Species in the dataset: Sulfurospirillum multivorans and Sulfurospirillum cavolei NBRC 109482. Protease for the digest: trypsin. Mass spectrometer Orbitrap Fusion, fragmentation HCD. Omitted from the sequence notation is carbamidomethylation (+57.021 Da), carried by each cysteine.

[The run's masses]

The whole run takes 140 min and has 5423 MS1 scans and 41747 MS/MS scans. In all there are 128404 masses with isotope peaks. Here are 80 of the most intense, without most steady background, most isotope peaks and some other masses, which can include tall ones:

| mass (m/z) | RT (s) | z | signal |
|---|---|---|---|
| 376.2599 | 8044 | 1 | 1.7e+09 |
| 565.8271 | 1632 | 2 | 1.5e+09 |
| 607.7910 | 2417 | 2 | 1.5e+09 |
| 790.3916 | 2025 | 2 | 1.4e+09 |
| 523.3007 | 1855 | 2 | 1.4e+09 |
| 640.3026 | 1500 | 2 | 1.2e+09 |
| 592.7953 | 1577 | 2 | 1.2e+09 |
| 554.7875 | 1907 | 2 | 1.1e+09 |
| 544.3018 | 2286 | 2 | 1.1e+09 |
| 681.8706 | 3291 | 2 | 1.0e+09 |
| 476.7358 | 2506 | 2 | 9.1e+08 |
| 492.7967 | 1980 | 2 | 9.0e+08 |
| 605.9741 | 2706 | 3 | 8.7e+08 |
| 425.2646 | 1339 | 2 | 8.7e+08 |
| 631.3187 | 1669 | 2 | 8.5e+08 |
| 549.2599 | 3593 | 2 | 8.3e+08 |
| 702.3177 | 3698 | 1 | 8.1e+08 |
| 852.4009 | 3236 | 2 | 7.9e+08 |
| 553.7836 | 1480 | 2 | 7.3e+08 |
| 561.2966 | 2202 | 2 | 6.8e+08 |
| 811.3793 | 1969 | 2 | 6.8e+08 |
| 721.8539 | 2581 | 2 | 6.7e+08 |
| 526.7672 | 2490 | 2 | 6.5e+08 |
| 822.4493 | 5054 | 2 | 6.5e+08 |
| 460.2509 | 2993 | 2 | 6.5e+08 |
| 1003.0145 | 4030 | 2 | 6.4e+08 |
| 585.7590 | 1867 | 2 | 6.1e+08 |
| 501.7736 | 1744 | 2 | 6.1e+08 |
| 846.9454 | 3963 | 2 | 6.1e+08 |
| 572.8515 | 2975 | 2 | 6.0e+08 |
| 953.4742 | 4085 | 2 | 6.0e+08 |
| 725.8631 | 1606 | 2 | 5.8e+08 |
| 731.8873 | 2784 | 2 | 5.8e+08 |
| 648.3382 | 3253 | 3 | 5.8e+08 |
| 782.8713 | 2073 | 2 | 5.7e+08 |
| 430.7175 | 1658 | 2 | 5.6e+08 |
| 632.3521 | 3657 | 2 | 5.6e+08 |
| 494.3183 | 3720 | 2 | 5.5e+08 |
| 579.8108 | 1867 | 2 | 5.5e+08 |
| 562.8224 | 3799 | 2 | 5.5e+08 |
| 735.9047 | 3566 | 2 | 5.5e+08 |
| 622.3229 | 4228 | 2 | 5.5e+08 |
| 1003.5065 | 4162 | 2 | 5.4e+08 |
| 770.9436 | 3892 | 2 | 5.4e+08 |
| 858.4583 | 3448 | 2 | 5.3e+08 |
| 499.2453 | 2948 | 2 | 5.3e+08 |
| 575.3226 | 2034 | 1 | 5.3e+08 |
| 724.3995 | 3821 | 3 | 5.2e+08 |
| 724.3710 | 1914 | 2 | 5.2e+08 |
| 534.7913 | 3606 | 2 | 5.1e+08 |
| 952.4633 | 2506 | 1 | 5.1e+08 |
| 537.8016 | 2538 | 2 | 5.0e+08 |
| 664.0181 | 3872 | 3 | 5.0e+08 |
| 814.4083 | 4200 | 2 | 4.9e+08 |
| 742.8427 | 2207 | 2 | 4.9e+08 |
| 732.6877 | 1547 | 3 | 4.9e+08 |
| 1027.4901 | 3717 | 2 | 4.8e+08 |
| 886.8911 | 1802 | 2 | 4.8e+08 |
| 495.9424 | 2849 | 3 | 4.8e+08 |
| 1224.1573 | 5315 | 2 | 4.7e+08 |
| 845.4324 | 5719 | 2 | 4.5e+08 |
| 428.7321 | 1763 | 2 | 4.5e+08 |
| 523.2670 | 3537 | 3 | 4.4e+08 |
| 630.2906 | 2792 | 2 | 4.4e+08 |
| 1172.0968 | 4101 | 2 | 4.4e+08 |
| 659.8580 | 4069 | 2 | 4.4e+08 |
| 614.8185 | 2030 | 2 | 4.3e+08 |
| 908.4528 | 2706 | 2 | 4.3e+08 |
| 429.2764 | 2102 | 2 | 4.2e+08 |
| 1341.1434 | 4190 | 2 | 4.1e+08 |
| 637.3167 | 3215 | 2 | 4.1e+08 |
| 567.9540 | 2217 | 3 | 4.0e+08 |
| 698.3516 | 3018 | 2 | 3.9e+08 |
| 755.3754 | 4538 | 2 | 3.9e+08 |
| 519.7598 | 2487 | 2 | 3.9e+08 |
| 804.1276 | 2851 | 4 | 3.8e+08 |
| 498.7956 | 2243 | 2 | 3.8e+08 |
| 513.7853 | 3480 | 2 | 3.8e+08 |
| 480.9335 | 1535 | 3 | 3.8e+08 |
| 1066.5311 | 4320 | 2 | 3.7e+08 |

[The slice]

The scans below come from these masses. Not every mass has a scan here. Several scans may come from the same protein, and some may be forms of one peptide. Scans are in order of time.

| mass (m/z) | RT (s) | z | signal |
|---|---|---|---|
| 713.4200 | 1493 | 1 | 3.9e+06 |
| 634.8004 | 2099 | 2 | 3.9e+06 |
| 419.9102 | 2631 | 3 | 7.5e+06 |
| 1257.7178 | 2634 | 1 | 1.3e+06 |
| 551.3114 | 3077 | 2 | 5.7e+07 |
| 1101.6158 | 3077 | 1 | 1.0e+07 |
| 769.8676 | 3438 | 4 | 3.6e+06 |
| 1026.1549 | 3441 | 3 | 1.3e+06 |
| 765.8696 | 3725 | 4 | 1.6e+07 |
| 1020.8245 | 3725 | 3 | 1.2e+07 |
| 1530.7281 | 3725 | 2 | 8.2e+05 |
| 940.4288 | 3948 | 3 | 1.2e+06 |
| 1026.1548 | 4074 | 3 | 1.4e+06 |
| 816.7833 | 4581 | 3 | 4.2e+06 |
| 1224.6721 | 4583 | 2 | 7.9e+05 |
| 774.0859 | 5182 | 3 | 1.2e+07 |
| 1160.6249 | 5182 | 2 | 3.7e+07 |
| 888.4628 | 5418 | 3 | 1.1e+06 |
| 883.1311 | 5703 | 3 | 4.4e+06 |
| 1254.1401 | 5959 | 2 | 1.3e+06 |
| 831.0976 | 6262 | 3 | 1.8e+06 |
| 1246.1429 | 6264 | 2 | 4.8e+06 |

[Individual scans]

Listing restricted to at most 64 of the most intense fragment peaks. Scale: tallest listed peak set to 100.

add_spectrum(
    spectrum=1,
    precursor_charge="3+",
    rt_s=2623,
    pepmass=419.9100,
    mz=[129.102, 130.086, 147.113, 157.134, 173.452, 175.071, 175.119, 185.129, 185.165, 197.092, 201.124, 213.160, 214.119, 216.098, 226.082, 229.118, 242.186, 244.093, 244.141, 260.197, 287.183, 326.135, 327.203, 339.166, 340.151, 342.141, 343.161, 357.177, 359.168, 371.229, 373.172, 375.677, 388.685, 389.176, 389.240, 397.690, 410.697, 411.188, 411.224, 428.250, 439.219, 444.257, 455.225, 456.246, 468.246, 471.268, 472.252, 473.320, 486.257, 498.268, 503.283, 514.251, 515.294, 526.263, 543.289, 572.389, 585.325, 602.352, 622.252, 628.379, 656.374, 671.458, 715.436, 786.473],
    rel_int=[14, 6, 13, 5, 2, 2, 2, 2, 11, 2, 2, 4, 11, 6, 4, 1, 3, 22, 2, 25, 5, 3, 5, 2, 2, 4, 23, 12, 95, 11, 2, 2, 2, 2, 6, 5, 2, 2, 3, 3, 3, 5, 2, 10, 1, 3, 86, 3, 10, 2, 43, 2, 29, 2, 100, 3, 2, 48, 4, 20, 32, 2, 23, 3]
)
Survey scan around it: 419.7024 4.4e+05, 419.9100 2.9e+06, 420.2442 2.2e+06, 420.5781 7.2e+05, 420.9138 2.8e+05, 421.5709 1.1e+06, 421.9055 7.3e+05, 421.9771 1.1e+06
Likeliest peptide: RSDLALVNELK
Assignment confidence: very high
Matched peaks:
y1-18: 129.102
y1-17: 130.086
y1: 147.113
int LA-28: 157.134
int LA: 185.129
int LV-28: 185.165
int DL-28: 201.124
int LV: 213.160
int VN: 214.119
int NE-28: 216.098
int NE-18: 226.082
int DL: 229.118
y2-18: 242.186
int NE: 244.093
b2: 244.141
y2: 260.197
int LVN: 327.203
int NEL-18: 339.166
b3-17: 342.141
int VNE: 343.161
int NEL: 357.177
b3: 359.168
y3-18: 371.229
y3: 389.240
a4: 444.257
b4-17: 455.225
int LVNE: 456.246
b4: 472.252
y4-17: 486.257
y4: 503.283
a5: 515.294
b5-17: 526.263
b5: 543.289
y5-17: 585.325
y5: 602.352
a6: 628.379
b6: 656.374
y6: 715.436
y7: 786.473

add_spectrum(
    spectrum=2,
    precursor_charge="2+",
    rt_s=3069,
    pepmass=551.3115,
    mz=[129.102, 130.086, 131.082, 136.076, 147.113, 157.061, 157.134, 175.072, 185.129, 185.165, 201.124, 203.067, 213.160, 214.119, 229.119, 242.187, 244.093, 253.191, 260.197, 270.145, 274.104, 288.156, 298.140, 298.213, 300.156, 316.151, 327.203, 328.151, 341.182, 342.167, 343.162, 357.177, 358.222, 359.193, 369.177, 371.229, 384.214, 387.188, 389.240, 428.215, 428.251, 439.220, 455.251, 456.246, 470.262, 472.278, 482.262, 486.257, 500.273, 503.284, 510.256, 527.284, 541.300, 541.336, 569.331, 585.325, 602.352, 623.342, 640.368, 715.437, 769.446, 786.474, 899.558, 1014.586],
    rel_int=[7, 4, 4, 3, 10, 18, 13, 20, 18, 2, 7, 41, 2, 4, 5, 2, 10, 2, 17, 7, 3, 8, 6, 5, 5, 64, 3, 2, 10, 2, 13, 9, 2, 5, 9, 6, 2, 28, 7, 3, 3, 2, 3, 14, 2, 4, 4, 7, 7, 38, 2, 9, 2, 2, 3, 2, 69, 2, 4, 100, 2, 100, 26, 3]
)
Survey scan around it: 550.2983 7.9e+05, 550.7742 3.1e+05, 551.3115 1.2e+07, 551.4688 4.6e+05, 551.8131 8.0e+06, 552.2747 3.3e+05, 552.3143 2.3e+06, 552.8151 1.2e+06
Relative to scan 1, the neutral mass is about 156.10 Da lighter. Shared peaks include that scan's y1, y2, y3, y4, y5, y6 and y7. Moved by the same mass: that scan's b3 to 203.067 (b2 here), b4 to 316.151 (b3 here), b5 to 387.188 (b4 here), b6 to 500.273 (b5 here).
Likeliest peptide: SDLALVNELK
Assignment confidence: very high
Matched peaks:
y1-18: 129.102
y1-17: 130.086
y1: 147.113
int LA-28: 157.134
a2: 175.072
int LA: 185.129
int LV-28: 185.165
int DL-28: 201.124
b2: 203.067
int LV: 213.160
int VN: 214.119
int DL: 229.119
y2-18: 242.187
int NE: 244.093
y2: 260.197
a3: 288.156
b3-18: 298.140
int LAL: 298.213
int DLA: 300.156
b3: 316.151
int LVN: 327.203
int VNE: 343.162
int NEL: 357.177
y6^2+: 358.222
a4: 359.193
b4-18: 369.177
y3-18: 371.229
b4: 387.188
y3: 389.240
int LVNE: 456.246
a5: 472.278
b5-18: 482.262
y4-17: 486.257
b5: 500.273
y4: 503.284
y5-17: 585.325
y5: 602.352
y6: 715.437
y7-17: 769.446
y7: 786.474
y8: 899.558
y9: 1014.586

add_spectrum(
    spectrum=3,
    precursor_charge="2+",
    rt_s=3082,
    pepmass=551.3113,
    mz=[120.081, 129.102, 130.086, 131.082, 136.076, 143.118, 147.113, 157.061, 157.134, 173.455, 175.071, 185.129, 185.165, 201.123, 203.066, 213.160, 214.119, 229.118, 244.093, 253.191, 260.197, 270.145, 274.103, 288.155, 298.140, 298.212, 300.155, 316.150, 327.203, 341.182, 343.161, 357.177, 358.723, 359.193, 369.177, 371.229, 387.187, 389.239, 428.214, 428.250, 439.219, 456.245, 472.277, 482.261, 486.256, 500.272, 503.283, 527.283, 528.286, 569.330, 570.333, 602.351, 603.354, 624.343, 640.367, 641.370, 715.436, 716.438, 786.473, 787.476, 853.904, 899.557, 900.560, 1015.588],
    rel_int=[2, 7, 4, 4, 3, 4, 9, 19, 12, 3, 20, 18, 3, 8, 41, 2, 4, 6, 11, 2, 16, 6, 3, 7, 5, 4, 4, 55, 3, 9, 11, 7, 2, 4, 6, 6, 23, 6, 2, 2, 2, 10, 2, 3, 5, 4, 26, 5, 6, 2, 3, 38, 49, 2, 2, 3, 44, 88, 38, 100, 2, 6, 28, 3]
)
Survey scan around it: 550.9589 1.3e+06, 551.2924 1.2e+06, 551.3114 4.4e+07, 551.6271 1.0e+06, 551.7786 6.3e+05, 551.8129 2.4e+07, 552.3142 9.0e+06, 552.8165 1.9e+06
The same precursor as scan 2 and at about the same time. Recurring here: scan 2's y1, y2, y3, y4, y5, y6, y7 and y8.
Likeliest peptide: SDLALVNELK
Assignment confidence: very high
Matched peaks:
y1-18: 129.102
y1-17: 130.086
y1: 147.113
int LA-28: 157.134
a2: 175.071
int LA: 185.129
int LV-28: 185.165
int DL-28: 201.123
b2: 203.066
int LV: 213.160
int VN: 214.119
int DL: 229.118
int NE: 244.093
y2: 260.197
a3: 288.155
b3-18: 298.140
int LAL: 298.212
int DLA: 300.155
b3: 316.150
int LVN: 327.203
int VNE: 343.161
int NEL: 357.177
a4: 359.193
b4-18: 369.177
y3-18: 371.229
b4: 387.187
y3: 389.239
int LVNE: 456.245
a5: 472.277
b5-18: 482.261
y4-17: 486.256
b5: 500.272
y4: 503.283
y5: 602.351
y6: 715.436
y7: 786.473
y8: 899.557

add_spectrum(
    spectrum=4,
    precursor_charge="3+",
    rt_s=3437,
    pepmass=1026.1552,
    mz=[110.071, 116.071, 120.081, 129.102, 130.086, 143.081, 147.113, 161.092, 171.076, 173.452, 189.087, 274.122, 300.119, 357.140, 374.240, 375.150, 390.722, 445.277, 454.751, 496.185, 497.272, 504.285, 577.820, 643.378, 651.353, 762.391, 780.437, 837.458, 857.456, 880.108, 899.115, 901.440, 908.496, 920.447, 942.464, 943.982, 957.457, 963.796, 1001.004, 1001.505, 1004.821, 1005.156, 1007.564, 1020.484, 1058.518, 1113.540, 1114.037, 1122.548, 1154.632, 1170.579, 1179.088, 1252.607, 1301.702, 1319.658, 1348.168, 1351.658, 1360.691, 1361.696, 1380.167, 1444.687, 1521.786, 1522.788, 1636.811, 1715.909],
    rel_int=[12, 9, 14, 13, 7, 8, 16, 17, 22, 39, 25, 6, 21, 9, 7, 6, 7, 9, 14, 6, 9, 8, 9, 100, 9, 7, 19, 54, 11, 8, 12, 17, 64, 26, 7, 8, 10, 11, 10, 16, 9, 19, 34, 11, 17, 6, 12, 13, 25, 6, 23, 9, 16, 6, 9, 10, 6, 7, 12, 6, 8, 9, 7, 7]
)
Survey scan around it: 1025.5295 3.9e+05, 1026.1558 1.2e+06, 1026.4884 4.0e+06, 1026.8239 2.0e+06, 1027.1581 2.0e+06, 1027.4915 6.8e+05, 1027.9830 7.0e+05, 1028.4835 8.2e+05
Likeliest peptide: STEGPTM[Oxidation]LQDNHIDGYFFVAGHPTANIK
Assignment confidence: very high
Matched peaks:
imm H: 110.071
imm F: 120.081
y1-18: 129.102
y1-17: 130.086
y1: 147.113
a2: 161.092
b2-18: 171.076
b2: 189.087
b3-18: 300.119
b4-18: 357.140
y3: 374.240
b4: 375.150
y7^2+: 390.722
y4: 445.277
y9^2+: 454.751
int PTANI: 497.272
y10^2+: 504.285
y11^2+: 577.820
y6: 643.378
y12^2+: 651.353
y7: 780.437
y8: 837.458
y9: 908.496
y25^3+: 920.447
y17^2+: 943.982
y18^2+: 1001.004
y18^2+ isotope: 1001.505
precursor-64^3+: 1004.821
precursor-64^3+ isotope: 1005.156
y10: 1007.564
precursor-17^3+: 1020.484
y19^2+: 1058.518
y20-18^2+: 1113.540
y20-17^2+: 1114.037
y20^2+: 1122.548
y11: 1154.632
y21-17^2+: 1170.579
y21^2+: 1179.088
y22^2+: 1252.607
y12: 1301.702
y24-64^2+: 1319.658
y25-64^2+: 1348.168
y24^2+: 1351.658
y25^2+: 1380.167
y26^2+: 1444.687
y14: 1521.786
y14 isotope: 1522.788
y15: 1636.811

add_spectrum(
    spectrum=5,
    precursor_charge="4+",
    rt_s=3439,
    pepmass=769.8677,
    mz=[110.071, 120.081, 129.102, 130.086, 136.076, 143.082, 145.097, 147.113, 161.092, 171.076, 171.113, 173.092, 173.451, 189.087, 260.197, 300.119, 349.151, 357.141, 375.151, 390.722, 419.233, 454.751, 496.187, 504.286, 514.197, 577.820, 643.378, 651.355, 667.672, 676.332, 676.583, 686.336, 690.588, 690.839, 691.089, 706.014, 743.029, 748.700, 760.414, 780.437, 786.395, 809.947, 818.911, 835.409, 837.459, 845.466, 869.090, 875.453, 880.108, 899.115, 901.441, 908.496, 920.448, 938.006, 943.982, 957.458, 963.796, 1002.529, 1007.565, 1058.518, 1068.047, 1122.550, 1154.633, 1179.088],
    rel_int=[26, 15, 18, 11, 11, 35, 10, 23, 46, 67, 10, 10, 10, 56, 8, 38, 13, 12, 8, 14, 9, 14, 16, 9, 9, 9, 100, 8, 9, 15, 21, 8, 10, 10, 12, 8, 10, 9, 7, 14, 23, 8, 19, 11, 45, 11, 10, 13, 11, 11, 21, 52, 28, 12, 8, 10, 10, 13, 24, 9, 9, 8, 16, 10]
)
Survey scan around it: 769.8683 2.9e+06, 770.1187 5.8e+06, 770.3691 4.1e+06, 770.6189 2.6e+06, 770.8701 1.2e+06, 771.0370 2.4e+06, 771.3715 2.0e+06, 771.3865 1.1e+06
The same neutral mass as scan 4, in a different charge state and at about the same time. Recurring here: scan 4's y11, y11^2+, y12^2+, y17^2+, y19^2+, y20^2+, y21^2+ and y25^3+.
Likeliest peptide: STEGPTM[Oxidation]LQDNHIDGYFFVAGHPTANIK
Assignment confidence: very high
Matched peaks:
imm H: 110.071
imm F: 120.081
y1-18: 129.102
y1-17: 130.086
imm Y: 136.076
int TA-28: 145.097
y1: 147.113
a2: 161.092
b2-18: 171.076
int VA: 171.113
int TA: 173.092
b2: 189.087
y2: 260.197
b3-18: 300.119
b4-18: 357.141
b4: 375.151
y7^2+: 390.722
y8^2+: 419.233
y9^2+: 454.751
y10^2+: 504.286
y11^2+: 577.820
y6: 643.378
y12^2+: 651.355
y18^3+: 667.672
y25^4+: 690.588
y25^4+ isotope: 690.839
y25^4+ 2nd isotope: 691.089
y19^3+: 706.014
y20^3+: 748.700
y7: 780.437
y21^3+: 786.395
y15^2+: 818.911
y22^3+: 835.409
y8: 837.459
y23^3+: 869.090
y16^2+: 875.453
y24^3+: 901.441
y9: 908.496
y25^3+: 920.448
y17^2+: 943.982
y10: 1007.565
y19^2+: 1058.518
y20^2+: 1122.550
y11: 1154.633
y21^2+: 1179.088

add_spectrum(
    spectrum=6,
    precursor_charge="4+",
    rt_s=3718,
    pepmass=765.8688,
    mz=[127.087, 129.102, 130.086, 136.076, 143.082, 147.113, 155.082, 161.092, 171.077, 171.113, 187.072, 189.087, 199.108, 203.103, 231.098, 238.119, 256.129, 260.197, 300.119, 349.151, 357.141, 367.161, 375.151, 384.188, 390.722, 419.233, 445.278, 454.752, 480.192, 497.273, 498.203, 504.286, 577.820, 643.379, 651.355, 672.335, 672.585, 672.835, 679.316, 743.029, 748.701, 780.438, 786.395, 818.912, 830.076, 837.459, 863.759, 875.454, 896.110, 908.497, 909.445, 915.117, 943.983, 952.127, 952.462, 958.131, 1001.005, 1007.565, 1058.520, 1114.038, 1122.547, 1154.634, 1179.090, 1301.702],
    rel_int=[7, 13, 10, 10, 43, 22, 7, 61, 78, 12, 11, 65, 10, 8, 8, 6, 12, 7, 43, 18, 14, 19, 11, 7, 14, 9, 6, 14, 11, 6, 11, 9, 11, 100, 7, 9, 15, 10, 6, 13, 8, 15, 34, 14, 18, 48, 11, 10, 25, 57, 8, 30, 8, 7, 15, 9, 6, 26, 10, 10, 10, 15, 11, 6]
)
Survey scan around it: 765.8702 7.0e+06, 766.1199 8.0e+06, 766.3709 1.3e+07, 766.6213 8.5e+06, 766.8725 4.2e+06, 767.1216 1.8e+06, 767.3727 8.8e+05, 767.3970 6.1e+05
Against scan 5, the neutral mass is about 16.00 Da lighter. Shared peaks include that scan's y15^2+, y16^2+, y17^2+, y19^2+, y20^2+, y20^3+, y21^2+ and y21^3+. Shifted by that mass, divided by the ion's charge: that scan's y22^3+ to 830.076, y23^3+ to 863.759, y24^3+ to 896.110, y25^3+ to 915.117.
Likeliest peptide: STEGPTMLQDNHIDGYFFVAGHPTANIK
Assignment confidence: very high
Matched peaks:
int GP-28: 127.087
y1-18: 129.102
y1-17: 130.086
imm Y: 136.076
y1: 147.113
int GP: 155.082
a2: 161.092
b2-18: 171.077
int VA: 171.113
int EG: 187.072
b2: 189.087
int PT: 199.108
int TE-28: 203.103
int TE: 231.098
int GPT-18: 238.119
int GPT: 256.129
y2: 260.197
b3-18: 300.119
b4-18: 357.141
b4: 375.151
int PTAN: 384.188
y7^2+: 390.722
y8^2+: 419.233
y4: 445.278
y9^2+: 454.752
int PTANI: 497.273
y10^2+: 504.286
y11^2+: 577.820
y6: 643.379
y12^2+: 651.355
y20^3+: 748.701
y7: 780.438
y21^3+: 786.395
y15^2+: 818.912
y22^3+: 830.076
y8: 837.459
y23^3+: 863.759
y16^2+: 875.454
y24^3+: 896.110
y9: 908.497
y25^3+: 915.117
y17^2+: 943.983
y26^3+: 958.131
y18^2+: 1001.005
y10: 1007.565
y19^2+: 1058.520
y20-17^2+: 1114.038
y20^2+: 1122.547
y11: 1154.634
y21^2+: 1179.090
y12: 1301.702

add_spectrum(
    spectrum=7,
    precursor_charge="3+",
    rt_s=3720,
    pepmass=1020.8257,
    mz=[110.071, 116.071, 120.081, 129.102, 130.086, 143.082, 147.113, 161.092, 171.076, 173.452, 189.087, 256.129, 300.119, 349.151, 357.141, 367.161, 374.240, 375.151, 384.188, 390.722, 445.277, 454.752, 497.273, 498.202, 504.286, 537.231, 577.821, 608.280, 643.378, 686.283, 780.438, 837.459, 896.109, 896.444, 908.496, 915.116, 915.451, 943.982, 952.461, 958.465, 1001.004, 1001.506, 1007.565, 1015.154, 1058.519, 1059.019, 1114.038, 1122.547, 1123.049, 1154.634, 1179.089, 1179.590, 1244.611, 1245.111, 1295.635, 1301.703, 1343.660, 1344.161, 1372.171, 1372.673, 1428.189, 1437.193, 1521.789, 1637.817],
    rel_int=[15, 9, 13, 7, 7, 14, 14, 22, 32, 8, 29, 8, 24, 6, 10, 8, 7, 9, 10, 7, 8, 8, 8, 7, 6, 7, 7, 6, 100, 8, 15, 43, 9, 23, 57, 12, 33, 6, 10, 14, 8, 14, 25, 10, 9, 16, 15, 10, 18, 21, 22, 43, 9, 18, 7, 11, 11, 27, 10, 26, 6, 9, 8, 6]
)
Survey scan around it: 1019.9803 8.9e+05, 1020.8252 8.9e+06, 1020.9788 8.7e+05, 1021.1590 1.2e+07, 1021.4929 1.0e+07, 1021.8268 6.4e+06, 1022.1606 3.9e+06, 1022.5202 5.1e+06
The same neutral mass as scan 6, in a different charge state and at about the same time. The peaks in common include that scan's y11^2+, y12, y17^2+, y18^2+, y19^2+, y20^2+, y21^2+ and y25^3+.
Likeliest peptide: STEGPTMLQDNHIDGYFFVAGHPTANIK
Assignment confidence: very high
Matched peaks:
imm H: 110.071
imm F: 120.081
y1-18: 129.102
y1-17: 130.086
y1: 147.113
a2: 161.092
b2-18: 171.076
b2: 189.087
int GPT: 256.129
b3-18: 300.119
b4-18: 357.141
y3: 374.240
b4: 375.151
int PTAN: 384.188
y7^2+: 390.722
y4: 445.277
y9^2+: 454.752
int PTANI: 497.273
y10^2+: 504.286
y11^2+: 577.821
y6: 643.378
b7-18: 686.283
y7: 780.438
y8: 837.459
y9: 908.496
y25^3+: 915.116
y25^3+ isotope: 915.451
y17^2+: 943.982
y18^2+: 1001.004
y18^2+ isotope: 1001.506
y10: 1007.565
precursor-17^3+: 1015.154
y19^2+: 1058.519
y19^2+ isotope: 1059.019
y20-17^2+: 1114.038
y20^2+: 1122.547
y20^2+ isotope: 1123.049
y11: 1154.634
y21^2+: 1179.089
y21^2+ isotope: 1179.590
y22^2+: 1244.611
y22^2+ isotope: 1245.111
y12: 1301.703
y24^2+: 1343.660
y24^2+ isotope: 1344.161
y25^2+: 1372.171
y25^2+ isotope: 1372.673
y26-17^2+: 1428.189
y14: 1521.789

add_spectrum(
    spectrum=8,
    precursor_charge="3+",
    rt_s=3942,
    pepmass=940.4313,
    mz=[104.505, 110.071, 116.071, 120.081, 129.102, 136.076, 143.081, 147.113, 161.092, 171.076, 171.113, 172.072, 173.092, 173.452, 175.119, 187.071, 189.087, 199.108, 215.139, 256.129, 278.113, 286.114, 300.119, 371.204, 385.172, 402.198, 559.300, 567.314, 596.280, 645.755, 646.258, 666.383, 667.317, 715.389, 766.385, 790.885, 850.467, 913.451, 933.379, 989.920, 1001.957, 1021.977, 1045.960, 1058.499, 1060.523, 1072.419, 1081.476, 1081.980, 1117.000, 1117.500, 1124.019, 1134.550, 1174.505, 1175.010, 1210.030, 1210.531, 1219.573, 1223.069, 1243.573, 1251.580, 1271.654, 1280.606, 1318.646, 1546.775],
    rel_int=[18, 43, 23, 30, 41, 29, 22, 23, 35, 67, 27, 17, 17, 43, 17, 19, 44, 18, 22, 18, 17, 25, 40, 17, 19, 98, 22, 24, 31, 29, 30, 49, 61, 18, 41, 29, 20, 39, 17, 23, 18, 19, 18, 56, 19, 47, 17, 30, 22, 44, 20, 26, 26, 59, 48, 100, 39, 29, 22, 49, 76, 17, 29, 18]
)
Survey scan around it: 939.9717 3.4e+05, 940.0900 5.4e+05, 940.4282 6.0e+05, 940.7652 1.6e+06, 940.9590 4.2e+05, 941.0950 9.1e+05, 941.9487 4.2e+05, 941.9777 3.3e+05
Relative to scan 6, this peptide measures about 241.17 Da lighter. The peaks in common include that scan's b2. Moved by the same mass: scan 6's y6 to 402.198 (y4 here), y8 to 596.280 (y6 here), y9 to 667.317 (y7 here), y10 to 766.385 (y8 here), y11 to 913.451 (y9 here).
Likeliest peptide: STEGPTMLQDNHIDGYFFVAGHPTAN
Assignment confidence: very high
Matched peaks:
imm H: 110.071
imm F: 120.081
imm Y: 136.076
a2: 161.092
b2-18: 171.076
int VA: 171.113
int TA: 173.092
y2-17: 187.071
b2: 189.087
int PT: 199.108
int GPT: 256.129
b3-18: 300.119
y4-17: 385.172
y4: 402.198
y6: 596.280
y7: 667.317
y8: 766.385
y9: 913.451
y18^2+: 1001.957
y19^2+: 1058.499
y10: 1060.523
y20^2+: 1124.019
b11: 1174.505
y22^2+: 1223.069
y23^2+: 1251.580
y12: 1280.606

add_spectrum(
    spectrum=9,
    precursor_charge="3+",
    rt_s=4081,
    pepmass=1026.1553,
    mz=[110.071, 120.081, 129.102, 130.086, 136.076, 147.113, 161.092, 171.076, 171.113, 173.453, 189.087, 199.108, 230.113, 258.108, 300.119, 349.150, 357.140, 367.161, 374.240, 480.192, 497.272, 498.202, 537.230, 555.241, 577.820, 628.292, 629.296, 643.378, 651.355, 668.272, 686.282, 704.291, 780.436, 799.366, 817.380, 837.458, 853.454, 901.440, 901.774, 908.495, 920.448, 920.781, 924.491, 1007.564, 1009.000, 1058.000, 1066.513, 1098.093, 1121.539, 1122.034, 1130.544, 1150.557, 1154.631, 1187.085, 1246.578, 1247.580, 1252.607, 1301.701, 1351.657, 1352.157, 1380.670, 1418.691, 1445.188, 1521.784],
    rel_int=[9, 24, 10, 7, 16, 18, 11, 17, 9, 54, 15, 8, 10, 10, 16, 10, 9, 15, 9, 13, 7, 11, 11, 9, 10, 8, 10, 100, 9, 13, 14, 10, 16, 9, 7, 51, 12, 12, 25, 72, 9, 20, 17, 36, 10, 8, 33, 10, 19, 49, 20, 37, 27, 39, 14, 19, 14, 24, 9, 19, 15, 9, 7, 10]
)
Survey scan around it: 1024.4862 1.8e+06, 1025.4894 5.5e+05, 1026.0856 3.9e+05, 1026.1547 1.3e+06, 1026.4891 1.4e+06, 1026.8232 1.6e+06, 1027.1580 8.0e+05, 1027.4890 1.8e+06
Same precursor as scan 4, but 11 min later. A modification may sit on another residue here, which would move the fragments between the two sites. Shared peaks include that scan's y11, y11^2+, y12, y12^2+, y14, y22^2+, y24^2+ and y25^3+.
Likeliest peptide: STEGPTMLQDNH[Oxidation]IDGYFFVAGHPTANIK
Assignment confidence: very high
Matched peaks:
imm H: 110.071
imm F: 120.081
y1-18: 129.102
y1-17: 130.086
imm Y: 136.076
y1: 147.113
a2: 161.092
b2-18: 171.076
int VA: 171.113
b2: 189.087
int PT: 199.108
b3-18: 300.119
b4-18: 357.140
y3: 374.240
int PTANI: 497.272
b6-18: 555.241
y11^2+: 577.820
y6: 643.378
y12^2+: 651.355
b7-18: 686.282
b7: 704.291
y7: 780.436
b8-18: 799.366
b8: 817.380
y8: 837.458
y9: 908.495
y25^3+: 920.448
y25^3+ isotope: 920.781
y10: 1007.564
y18^2+: 1009.000
y19-17^2+: 1058.000
y19^2+: 1066.513
y20-18^2+: 1121.539
y20-17^2+: 1122.034
y20^2+: 1130.544
y11: 1154.631
y21^2+: 1187.085
y22^2+: 1252.607
y12: 1301.701
y24^2+: 1351.657
y24^2+ isotope: 1352.157
y14: 1521.784

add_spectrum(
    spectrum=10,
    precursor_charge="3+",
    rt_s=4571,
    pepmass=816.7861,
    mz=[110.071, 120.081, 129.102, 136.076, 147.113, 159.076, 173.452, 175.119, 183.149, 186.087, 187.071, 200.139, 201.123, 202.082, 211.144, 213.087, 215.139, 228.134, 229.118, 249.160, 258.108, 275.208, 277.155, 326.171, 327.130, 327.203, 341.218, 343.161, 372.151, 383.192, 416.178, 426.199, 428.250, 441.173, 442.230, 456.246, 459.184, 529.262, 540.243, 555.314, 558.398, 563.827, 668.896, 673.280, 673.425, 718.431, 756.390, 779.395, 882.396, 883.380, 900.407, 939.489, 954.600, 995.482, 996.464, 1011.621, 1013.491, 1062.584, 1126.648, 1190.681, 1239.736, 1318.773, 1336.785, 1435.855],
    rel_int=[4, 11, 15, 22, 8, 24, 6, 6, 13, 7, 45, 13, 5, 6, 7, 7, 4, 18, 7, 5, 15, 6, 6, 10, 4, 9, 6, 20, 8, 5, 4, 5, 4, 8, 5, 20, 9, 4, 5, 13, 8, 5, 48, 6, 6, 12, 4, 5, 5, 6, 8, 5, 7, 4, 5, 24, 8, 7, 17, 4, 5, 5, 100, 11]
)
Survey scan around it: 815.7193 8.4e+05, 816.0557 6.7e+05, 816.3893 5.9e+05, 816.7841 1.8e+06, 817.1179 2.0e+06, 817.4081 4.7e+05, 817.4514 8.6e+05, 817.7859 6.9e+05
Likeliest peptide: DAANSVDINIVPIDGPAIDALVKK
Assignment confidence: very high
Matched peaks:
y1-18: 129.102
y1: 147.113
a2: 159.076
int PI-28: 183.149
int AN: 186.087
b2: 187.071
int IN-28: 200.139
int DI-28: 201.123
int NS: 202.082
int PI: 211.144
int IN: 228.134
int DI: 229.118
b3: 258.108
y2: 275.208
int PID: 326.171
int NIV: 327.203
int INI: 341.218
int DIN: 343.161
b4: 372.151
int PIDG: 383.192
int NSVD: 416.178
b5-18: 441.173
int VDIN: 442.230
int DINI: 456.246
b5: 459.184
b6-18: 540.243
y11-17^2+: 555.314
y5: 558.398
y11^2+: 563.827
y13^2+: 668.896
b7: 673.280
y6: 673.425
y14^2+: 718.431
b9-18: 882.396
b9-17: 883.380
b9: 900.407
y9: 954.600
b10-18: 995.482
b10-17: 996.464
y10: 1011.621
b10: 1013.491
y11: 1126.648
y12: 1239.736
y13-18: 1318.773
y13: 1336.785
y14: 1435.855

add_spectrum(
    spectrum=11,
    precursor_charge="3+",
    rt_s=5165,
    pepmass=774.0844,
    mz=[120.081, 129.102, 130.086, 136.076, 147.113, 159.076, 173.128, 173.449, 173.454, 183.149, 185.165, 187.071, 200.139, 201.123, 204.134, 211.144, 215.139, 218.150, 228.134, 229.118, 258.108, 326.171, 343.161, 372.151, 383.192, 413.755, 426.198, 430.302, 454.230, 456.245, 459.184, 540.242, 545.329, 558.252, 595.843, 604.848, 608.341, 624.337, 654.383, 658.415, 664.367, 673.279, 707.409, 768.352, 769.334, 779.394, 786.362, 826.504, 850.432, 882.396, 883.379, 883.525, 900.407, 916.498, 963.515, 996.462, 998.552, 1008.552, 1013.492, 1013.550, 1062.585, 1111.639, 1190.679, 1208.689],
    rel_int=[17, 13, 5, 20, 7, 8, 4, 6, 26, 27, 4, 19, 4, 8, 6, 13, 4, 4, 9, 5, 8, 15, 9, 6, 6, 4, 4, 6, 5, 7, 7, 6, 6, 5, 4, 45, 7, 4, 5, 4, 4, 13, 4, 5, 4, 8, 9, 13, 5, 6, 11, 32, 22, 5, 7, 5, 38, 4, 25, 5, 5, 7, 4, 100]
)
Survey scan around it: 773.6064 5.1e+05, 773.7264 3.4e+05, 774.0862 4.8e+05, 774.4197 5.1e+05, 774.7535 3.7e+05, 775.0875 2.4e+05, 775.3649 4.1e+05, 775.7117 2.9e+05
Compared with scan 10, this peptide measures about 128.11 Da lighter. The peaks in common include scan 10's b2, b3, b4, b5, b7, b9, b10 and y1. Moved by the same mass: that scan's y5 to 430.302 (y4 here), y6 to 545.329 (y5 here), y9 to 826.504 (y8 here), y10 to 883.525 (y9 here), y11 to 998.552 (y10 here).
Likeliest peptide: DAANSVDINIVPIDGPAIDALVK
Assignment confidence: very high
Matched peaks:
y1-18: 129.102
y1-17: 130.086
y1: 147.113
a2: 159.076
int PI-28: 183.149
b2: 187.071
int IN-28: 200.139
int DI-28: 201.123
int PI: 211.144
int IN: 228.134
int DI: 229.118
b3: 258.108
int PID: 326.171
int DIN: 343.161
b4: 372.151
int PIDG: 383.192
y8^2+: 413.755
y4: 430.302
int DINI: 456.245
b5: 459.184
b6-18: 540.242
y5: 545.329
b6: 558.252
y12-18^2+: 595.843
y12^2+: 604.848
y13^2+: 654.383
y6: 658.415
b7: 673.279
b8-18: 768.352
b8-17: 769.334
b8: 786.362
y8: 826.504
b9-18: 882.396
b9-17: 883.379
y9: 883.525
b9: 900.407
b10-17: 996.462
y10: 998.552
b10: 1013.492
y11: 1111.639
y12-18: 1190.679
y12: 1208.689

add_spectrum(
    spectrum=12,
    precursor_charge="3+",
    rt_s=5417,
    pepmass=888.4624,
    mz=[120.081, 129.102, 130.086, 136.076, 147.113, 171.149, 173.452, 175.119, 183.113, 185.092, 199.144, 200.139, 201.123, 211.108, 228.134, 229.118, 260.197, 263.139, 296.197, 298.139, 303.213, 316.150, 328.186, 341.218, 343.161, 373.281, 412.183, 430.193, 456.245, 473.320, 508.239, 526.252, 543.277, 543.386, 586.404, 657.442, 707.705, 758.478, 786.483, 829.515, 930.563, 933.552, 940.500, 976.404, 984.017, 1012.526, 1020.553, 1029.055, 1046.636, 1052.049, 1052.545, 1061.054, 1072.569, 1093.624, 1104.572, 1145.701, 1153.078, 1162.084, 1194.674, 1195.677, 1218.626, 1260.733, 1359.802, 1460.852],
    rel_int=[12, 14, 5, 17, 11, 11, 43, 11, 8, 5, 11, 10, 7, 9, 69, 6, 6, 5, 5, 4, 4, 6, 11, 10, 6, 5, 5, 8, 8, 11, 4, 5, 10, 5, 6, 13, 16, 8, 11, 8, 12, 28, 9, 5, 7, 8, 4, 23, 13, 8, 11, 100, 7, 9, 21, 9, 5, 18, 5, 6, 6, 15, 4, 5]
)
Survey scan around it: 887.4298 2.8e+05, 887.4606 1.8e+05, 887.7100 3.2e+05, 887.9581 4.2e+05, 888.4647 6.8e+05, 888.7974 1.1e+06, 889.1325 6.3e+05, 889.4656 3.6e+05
Likeliest peptide: LNLDSPGSGTNM[Oxidation]TVDVIFEALGIKR
Assignment confidence: very high
Matched peaks:
imm F: 120.081
y1: 175.119
int TV-18: 183.113
int SP: 185.092
a2: 200.139
int TV: 201.123
b2-17: 211.108
b2: 228.134
int LD: 229.118
int LDS-18: 298.139
y2: 303.213
int LDS: 316.150
int DVI: 328.186
b3: 341.218
int NLD: 343.161
int NLDS: 430.193
b4: 456.245
y4: 473.320
b5-17: 526.252
b5: 543.277
y5: 586.404
y6: 657.442
y7: 786.483
y8: 933.552
y17^2+: 940.500
y18^2+: 984.017
y19^2+: 1012.526
y20-64^2+: 1029.055
y9: 1046.636
y20-18^2+: 1052.049
y20-17^2+: 1052.545
y20^2+: 1061.054
y21-64^2+: 1072.569
y21^2+: 1104.572
y10: 1145.701
y22-18^2+: 1153.078
y22^2+: 1162.084
y23^2+: 1218.626
y11: 1260.733
y12: 1359.802
y13: 1460.852

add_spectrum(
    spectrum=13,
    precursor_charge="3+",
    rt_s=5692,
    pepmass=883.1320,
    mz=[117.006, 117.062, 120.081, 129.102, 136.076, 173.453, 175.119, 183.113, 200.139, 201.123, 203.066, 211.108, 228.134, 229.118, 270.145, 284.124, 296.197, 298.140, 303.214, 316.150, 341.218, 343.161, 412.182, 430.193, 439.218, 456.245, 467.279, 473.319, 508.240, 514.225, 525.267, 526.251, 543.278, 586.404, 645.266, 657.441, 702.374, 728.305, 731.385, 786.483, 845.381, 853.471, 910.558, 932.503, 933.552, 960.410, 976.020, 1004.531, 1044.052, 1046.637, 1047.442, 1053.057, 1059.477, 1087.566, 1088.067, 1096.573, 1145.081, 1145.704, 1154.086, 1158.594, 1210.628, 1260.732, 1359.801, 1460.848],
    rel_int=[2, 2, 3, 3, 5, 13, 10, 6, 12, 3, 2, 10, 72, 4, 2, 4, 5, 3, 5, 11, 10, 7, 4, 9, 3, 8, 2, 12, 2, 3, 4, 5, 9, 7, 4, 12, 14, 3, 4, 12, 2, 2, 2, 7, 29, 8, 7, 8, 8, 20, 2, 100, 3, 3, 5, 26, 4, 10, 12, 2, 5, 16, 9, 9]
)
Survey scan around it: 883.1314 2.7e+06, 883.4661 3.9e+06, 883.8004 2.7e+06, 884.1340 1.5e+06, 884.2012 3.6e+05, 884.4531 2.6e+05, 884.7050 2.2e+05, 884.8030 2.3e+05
Relative to scan 12, this peptide measures about 15.99 Da lighter. Shared peaks include that scan's y6, y7, y8, y9, y10, y11, y12 and y13. Shifted by that mass, divided by the ion's charge: scan 12's y17^2+ to 932.503, y18^2+ to 976.020, y19^2+ to 1004.531, y20^2+ to 1053.057, y21^2+ to 1096.573.
Likeliest peptide: LNLDSPGSGTNMTVDVIFEALGIKR
Assignment confidence: very high
Matched peaks:
imm F: 120.081
y1: 175.119
int TV-18: 183.113
a2: 200.139
int TV: 201.123
int DS: 203.066
b2-17: 211.108
b2: 228.134
int LD: 229.118
int LDS-18: 298.140
y2: 303.214
int LDS: 316.150
b3: 341.218
int NLD: 343.161
int NLDS: 430.193
b4-17: 439.218
b4: 456.245
y8^2+: 467.279
y4: 473.319
int PGSGTN: 514.225
b5-18: 525.267
b5-17: 526.251
b5: 543.278
y5: 586.404
y6: 657.441
y7: 786.483
y15^2+: 853.471
y17^2+: 932.503
y8: 933.552
y18^2+: 976.020
y19^2+: 1004.531
y20-18^2+: 1044.052
y9: 1046.637
y20^2+: 1053.057
y21-18^2+: 1087.566
y21-17^2+: 1088.067
y21^2+: 1096.573
y22-18^2+: 1145.081
y10: 1145.704
y22^2+: 1154.086
y23^2+: 1210.628
y11: 1260.732
y12: 1359.801
y13: 1460.848

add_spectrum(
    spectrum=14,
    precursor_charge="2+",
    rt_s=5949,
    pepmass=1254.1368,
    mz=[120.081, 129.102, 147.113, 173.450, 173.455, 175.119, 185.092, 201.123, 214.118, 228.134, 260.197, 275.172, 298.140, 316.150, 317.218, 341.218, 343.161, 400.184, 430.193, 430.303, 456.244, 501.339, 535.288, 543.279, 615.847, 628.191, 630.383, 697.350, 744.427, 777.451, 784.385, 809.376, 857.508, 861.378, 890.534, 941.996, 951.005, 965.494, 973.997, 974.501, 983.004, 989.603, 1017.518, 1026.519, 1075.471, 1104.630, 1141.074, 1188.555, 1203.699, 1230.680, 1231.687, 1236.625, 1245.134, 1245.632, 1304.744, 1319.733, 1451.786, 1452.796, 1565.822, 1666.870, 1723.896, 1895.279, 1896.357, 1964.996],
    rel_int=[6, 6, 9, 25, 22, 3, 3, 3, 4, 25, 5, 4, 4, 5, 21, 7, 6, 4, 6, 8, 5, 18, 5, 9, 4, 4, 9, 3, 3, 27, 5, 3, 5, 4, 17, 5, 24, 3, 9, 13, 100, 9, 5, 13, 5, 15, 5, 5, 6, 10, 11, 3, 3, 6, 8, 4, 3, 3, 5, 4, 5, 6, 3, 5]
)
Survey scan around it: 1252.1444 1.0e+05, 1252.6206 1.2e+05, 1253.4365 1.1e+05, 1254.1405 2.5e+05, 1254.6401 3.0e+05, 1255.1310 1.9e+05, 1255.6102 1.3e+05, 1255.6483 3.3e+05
Relative to scan 12, the neutral mass is about 156.11 Da lighter. Shared peaks include scan 12's b2, b3, b4 and b5. Moved by the same mass: scan 12's y2 to 147.113 (y1 here), y4 to 317.218 (y3 here), y5 to 430.303 (y4 here), y6 to 501.339 (y5 here), y7 to 630.383 (y6 here).
Likeliest peptide: LNLDSPGSGTNM[Oxidation]TVDVIFEALGIK
Assignment confidence: very high
Matched peaks:
imm F: 120.081
y1-18: 129.102
y1: 147.113
int SP: 185.092
int TV: 201.123
b2: 228.134
y2: 260.197
int LDS-18: 298.140
int LDS: 316.150
y3: 317.218
b3: 341.218
int NLD: 343.161
int PGSGT: 400.184
int NLDS: 430.193
y4: 430.303
b4: 456.244
y5: 501.339
b5: 543.279
y6: 630.383
b7: 697.350
y7: 777.451
b8: 784.385
y8: 890.534
y19-64^2+: 951.005
y19-18^2+: 973.997
y19-18^2+ isotope: 974.501
y19^2+: 983.004
y9: 989.603
y20-18^2+: 1017.518
y20^2+: 1026.519
y10: 1104.630
y11: 1203.699
precursor-18^2+: 1245.134
precursor-17^2+: 1245.632
y12: 1304.744
y13: 1451.786
y13 isotope: 1452.796
y14: 1565.822
y15: 1666.870
y16: 1723.896
y19: 1964.996

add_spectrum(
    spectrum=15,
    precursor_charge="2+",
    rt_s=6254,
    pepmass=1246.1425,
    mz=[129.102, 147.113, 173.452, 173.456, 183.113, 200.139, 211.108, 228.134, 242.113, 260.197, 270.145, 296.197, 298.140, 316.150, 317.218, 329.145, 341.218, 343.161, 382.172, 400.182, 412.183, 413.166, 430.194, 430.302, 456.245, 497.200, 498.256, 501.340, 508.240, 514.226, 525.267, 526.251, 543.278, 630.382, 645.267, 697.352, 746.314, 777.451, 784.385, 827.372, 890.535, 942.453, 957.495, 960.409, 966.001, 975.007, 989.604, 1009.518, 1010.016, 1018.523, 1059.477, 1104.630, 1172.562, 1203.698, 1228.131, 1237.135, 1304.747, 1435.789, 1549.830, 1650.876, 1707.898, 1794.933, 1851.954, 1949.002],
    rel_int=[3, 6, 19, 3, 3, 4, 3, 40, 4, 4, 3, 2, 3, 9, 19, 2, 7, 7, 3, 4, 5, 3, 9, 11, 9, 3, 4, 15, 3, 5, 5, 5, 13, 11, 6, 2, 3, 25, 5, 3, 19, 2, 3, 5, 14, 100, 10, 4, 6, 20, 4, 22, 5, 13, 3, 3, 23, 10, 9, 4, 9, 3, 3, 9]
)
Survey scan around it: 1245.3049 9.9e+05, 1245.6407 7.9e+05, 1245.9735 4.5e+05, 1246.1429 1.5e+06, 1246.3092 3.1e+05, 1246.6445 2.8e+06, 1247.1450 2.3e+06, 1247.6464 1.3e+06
Relative to scan 14, this peptide measures about 15.99 Da lighter. Recurring here: that scan's y5, y6, y7, y8, y9, y10, y11 and y12. Moved by the same mass: that scan's y13 to 1435.789, y14 to 1549.830, y15 to 1650.876, y16 to 1707.898, y19 to 1949.002.
Likeliest peptide: LNLDSPGSGTNMTVDVIFEALGIK
Assignment confidence: very high
Matched peaks:
y1-18: 129.102
y1: 147.113
a2: 200.139
b2-17: 211.108
b2: 228.134
int SPG: 242.113
y2: 260.197
int LDS-18: 298.140
int LDS: 316.150
y3: 317.218
int SPGS: 329.145
b3: 341.218
int NLD: 343.161
int PGSGT: 400.182
int NLDS: 430.194
y4: 430.302
b4: 456.245
y5: 501.340
int PGSGTN: 514.226
b5-18: 525.267
b5-17: 526.251
b5: 543.278
y6: 630.382
b7: 697.352
y7: 777.451
b8: 784.385
y8: 890.535
b10: 942.453
y19-18^2+: 966.001
y19^2+: 975.007
y9: 989.604
y20-18^2+: 1009.518
y20-17^2+: 1010.016
y20^2+: 1018.523
y10: 1104.630
y11: 1203.698
precursor-18^2+: 1237.135
y12: 1304.747
y13: 1435.789
y14: 1549.830
y15: 1650.876
y16: 1707.898
y17: 1794.933
y18: 1851.954
y19: 1949.002

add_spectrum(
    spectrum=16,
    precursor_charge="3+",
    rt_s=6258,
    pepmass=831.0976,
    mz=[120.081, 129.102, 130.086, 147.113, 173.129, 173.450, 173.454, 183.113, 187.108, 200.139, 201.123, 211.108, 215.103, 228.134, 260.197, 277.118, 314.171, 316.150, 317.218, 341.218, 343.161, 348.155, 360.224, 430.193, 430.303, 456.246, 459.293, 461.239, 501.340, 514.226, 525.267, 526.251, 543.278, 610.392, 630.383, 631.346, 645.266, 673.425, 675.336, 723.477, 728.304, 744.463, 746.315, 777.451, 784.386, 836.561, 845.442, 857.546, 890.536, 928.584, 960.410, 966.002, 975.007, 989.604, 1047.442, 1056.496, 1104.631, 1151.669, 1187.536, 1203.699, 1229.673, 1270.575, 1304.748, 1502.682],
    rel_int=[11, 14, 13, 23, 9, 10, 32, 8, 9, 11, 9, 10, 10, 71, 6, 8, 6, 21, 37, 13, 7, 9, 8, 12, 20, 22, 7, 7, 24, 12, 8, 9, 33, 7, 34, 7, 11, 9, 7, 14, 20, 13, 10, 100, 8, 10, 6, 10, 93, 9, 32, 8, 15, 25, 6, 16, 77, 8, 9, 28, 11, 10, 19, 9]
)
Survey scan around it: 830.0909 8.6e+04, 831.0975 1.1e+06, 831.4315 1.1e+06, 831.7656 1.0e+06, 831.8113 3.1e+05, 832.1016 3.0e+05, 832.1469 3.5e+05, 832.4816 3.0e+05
The same neutral mass as scan 15, in a different charge state and at about the same time. The peaks in common include that scan's y6, y7, y8, y9, y10, y11, y12 and y19^2+.
Likeliest peptide: LNLDSPGSGTNMTVDVIFEALGIK
Assignment confidence: very high
Matched peaks:
imm F: 120.081
y1-18: 129.102
y1-17: 130.086
y1: 147.113
int TV-28: 173.129
int TV-18: 183.113
int VD-28: 187.108
a2: 200.139
int TV: 201.123
b2-17: 211.108
int VD: 215.103
b2: 228.134
y2: 260.197
int FE: 277.118
int VDV: 314.171
int LDS: 316.150
y3: 317.218
b3: 341.218
int NLD: 343.161
int FEA: 348.155
int NLDS: 430.193
y4: 430.303
b4: 456.246
int IFEA: 461.239
y5: 501.340
int PGSGTN: 514.226
b5-18: 525.267
b5-17: 526.251
b5: 543.278
y6: 630.383
y7: 777.451
b8: 784.386
y16-18^2+: 845.442
y8: 890.536
y19-18^2+: 966.002
y19^2+: 975.007
y9: 989.604
b11: 1056.496
y10: 1104.631
b12: 1187.536
y11: 1203.699
b13-18: 1270.575
y12: 1304.748
b15: 1502.682

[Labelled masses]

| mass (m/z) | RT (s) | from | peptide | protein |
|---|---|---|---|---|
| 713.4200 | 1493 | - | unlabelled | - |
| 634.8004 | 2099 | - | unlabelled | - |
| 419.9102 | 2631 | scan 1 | RSDLALVNELK | TRAP transporter solute receptor, TAXI family (A0AA86DX76) |
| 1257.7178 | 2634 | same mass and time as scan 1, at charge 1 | RSDLALVNELK | TRAP transporter solute receptor, TAXI family (A0AA86DX76) |
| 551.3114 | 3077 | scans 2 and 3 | SDLALVNELK | TRAP transporter solute receptor, TAXI family (A0AA86DX76) |
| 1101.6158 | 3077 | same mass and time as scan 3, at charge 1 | SDLALVNELK | TRAP transporter solute receptor, TAXI family (A0AA86DX76) |
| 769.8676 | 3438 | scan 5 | STEGPTM[Oxidation]LQDNHIDGYFFVAGHPTANIK | TRAP transporter solute receptor, TAXI family (A0AA86DX76) |
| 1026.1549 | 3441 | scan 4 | STEGPTM[Oxidation]LQDNHIDGYFFVAGHPTANIK | TRAP transporter solute receptor, TAXI family (A0AA86DX76) |
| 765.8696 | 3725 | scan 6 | STEGPTMLQDNHIDGYFFVAGHPTANIK | TRAP transporter solute receptor, TAXI family (A0AA86DX76) |
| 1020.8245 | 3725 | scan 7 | STEGPTMLQDNHIDGYFFVAGHPTANIK | TRAP transporter solute receptor, TAXI family (A0AA86DX76) |
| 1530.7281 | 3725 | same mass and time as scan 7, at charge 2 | STEGPTMLQDNHIDGYFFVAGHPTANIK | TRAP transporter solute receptor, TAXI family (A0AA86DX76) |
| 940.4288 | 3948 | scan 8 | STEGPTMLQDNHIDGYFFVAGHPTAN | TRAP transporter solute receptor, TAXI family (A0AA86DX76) |
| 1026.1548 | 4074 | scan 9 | STEGPTMLQDNH[Oxidation]IDGYFFVAGHPTANIK | TRAP transporter solute receptor, TAXI family (A0AA86DX76) |
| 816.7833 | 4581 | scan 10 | DAANSVDINIVPIDGPAIDALVKK | TRAP transporter solute receptor, TAXI family (A0AA86DX76) |
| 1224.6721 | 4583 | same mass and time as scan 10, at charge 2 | DAANSVDINIVPIDGPAIDALVKK | TRAP transporter solute receptor, TAXI family (A0AA86DX76) |
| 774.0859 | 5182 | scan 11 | DAANSVDINIVPIDGPAIDALVK | TRAP transporter solute receptor, TAXI family (A0AA86DX76) |
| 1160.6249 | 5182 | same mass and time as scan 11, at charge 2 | DAANSVDINIVPIDGPAIDALVK | TRAP transporter solute receptor, TAXI family (A0AA86DX76) |
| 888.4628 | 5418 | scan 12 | LNLDSPGSGTNM[Oxidation]TVDVIFEALGIKR | TRAP transporter solute receptor, TAXI family (A0AA86DX76) |
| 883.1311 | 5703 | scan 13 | LNLDSPGSGTNMTVDVIFEALGIKR | TRAP transporter solute receptor, TAXI family (A0AA86DX76) |
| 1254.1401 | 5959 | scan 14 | LNLDSPGSGTNM[Oxidation]TVDVIFEALGIK | TRAP transporter solute receptor, TAXI family (A0AA86DX76) |
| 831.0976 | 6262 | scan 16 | LNLDSPGSGTNMTVDVIFEALGIK | TRAP transporter solute receptor, TAXI family (A0AA86DX76) |
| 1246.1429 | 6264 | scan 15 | LNLDSPGSGTNMTVDVIFEALGIK | TRAP transporter solute receptor, TAXI family (A0AA86DX76) |

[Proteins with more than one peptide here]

- Scans 1, 2, 3, 4, 5, 6, 7, 8, 9, 10, 11, 12, 13, 14, 15 and 16: 8 peptides of TRAP transporter solute receptor, TAXI family (SMUL_0406, A0AA86DX76). These scans cover residues 138-224 of its 317 residues.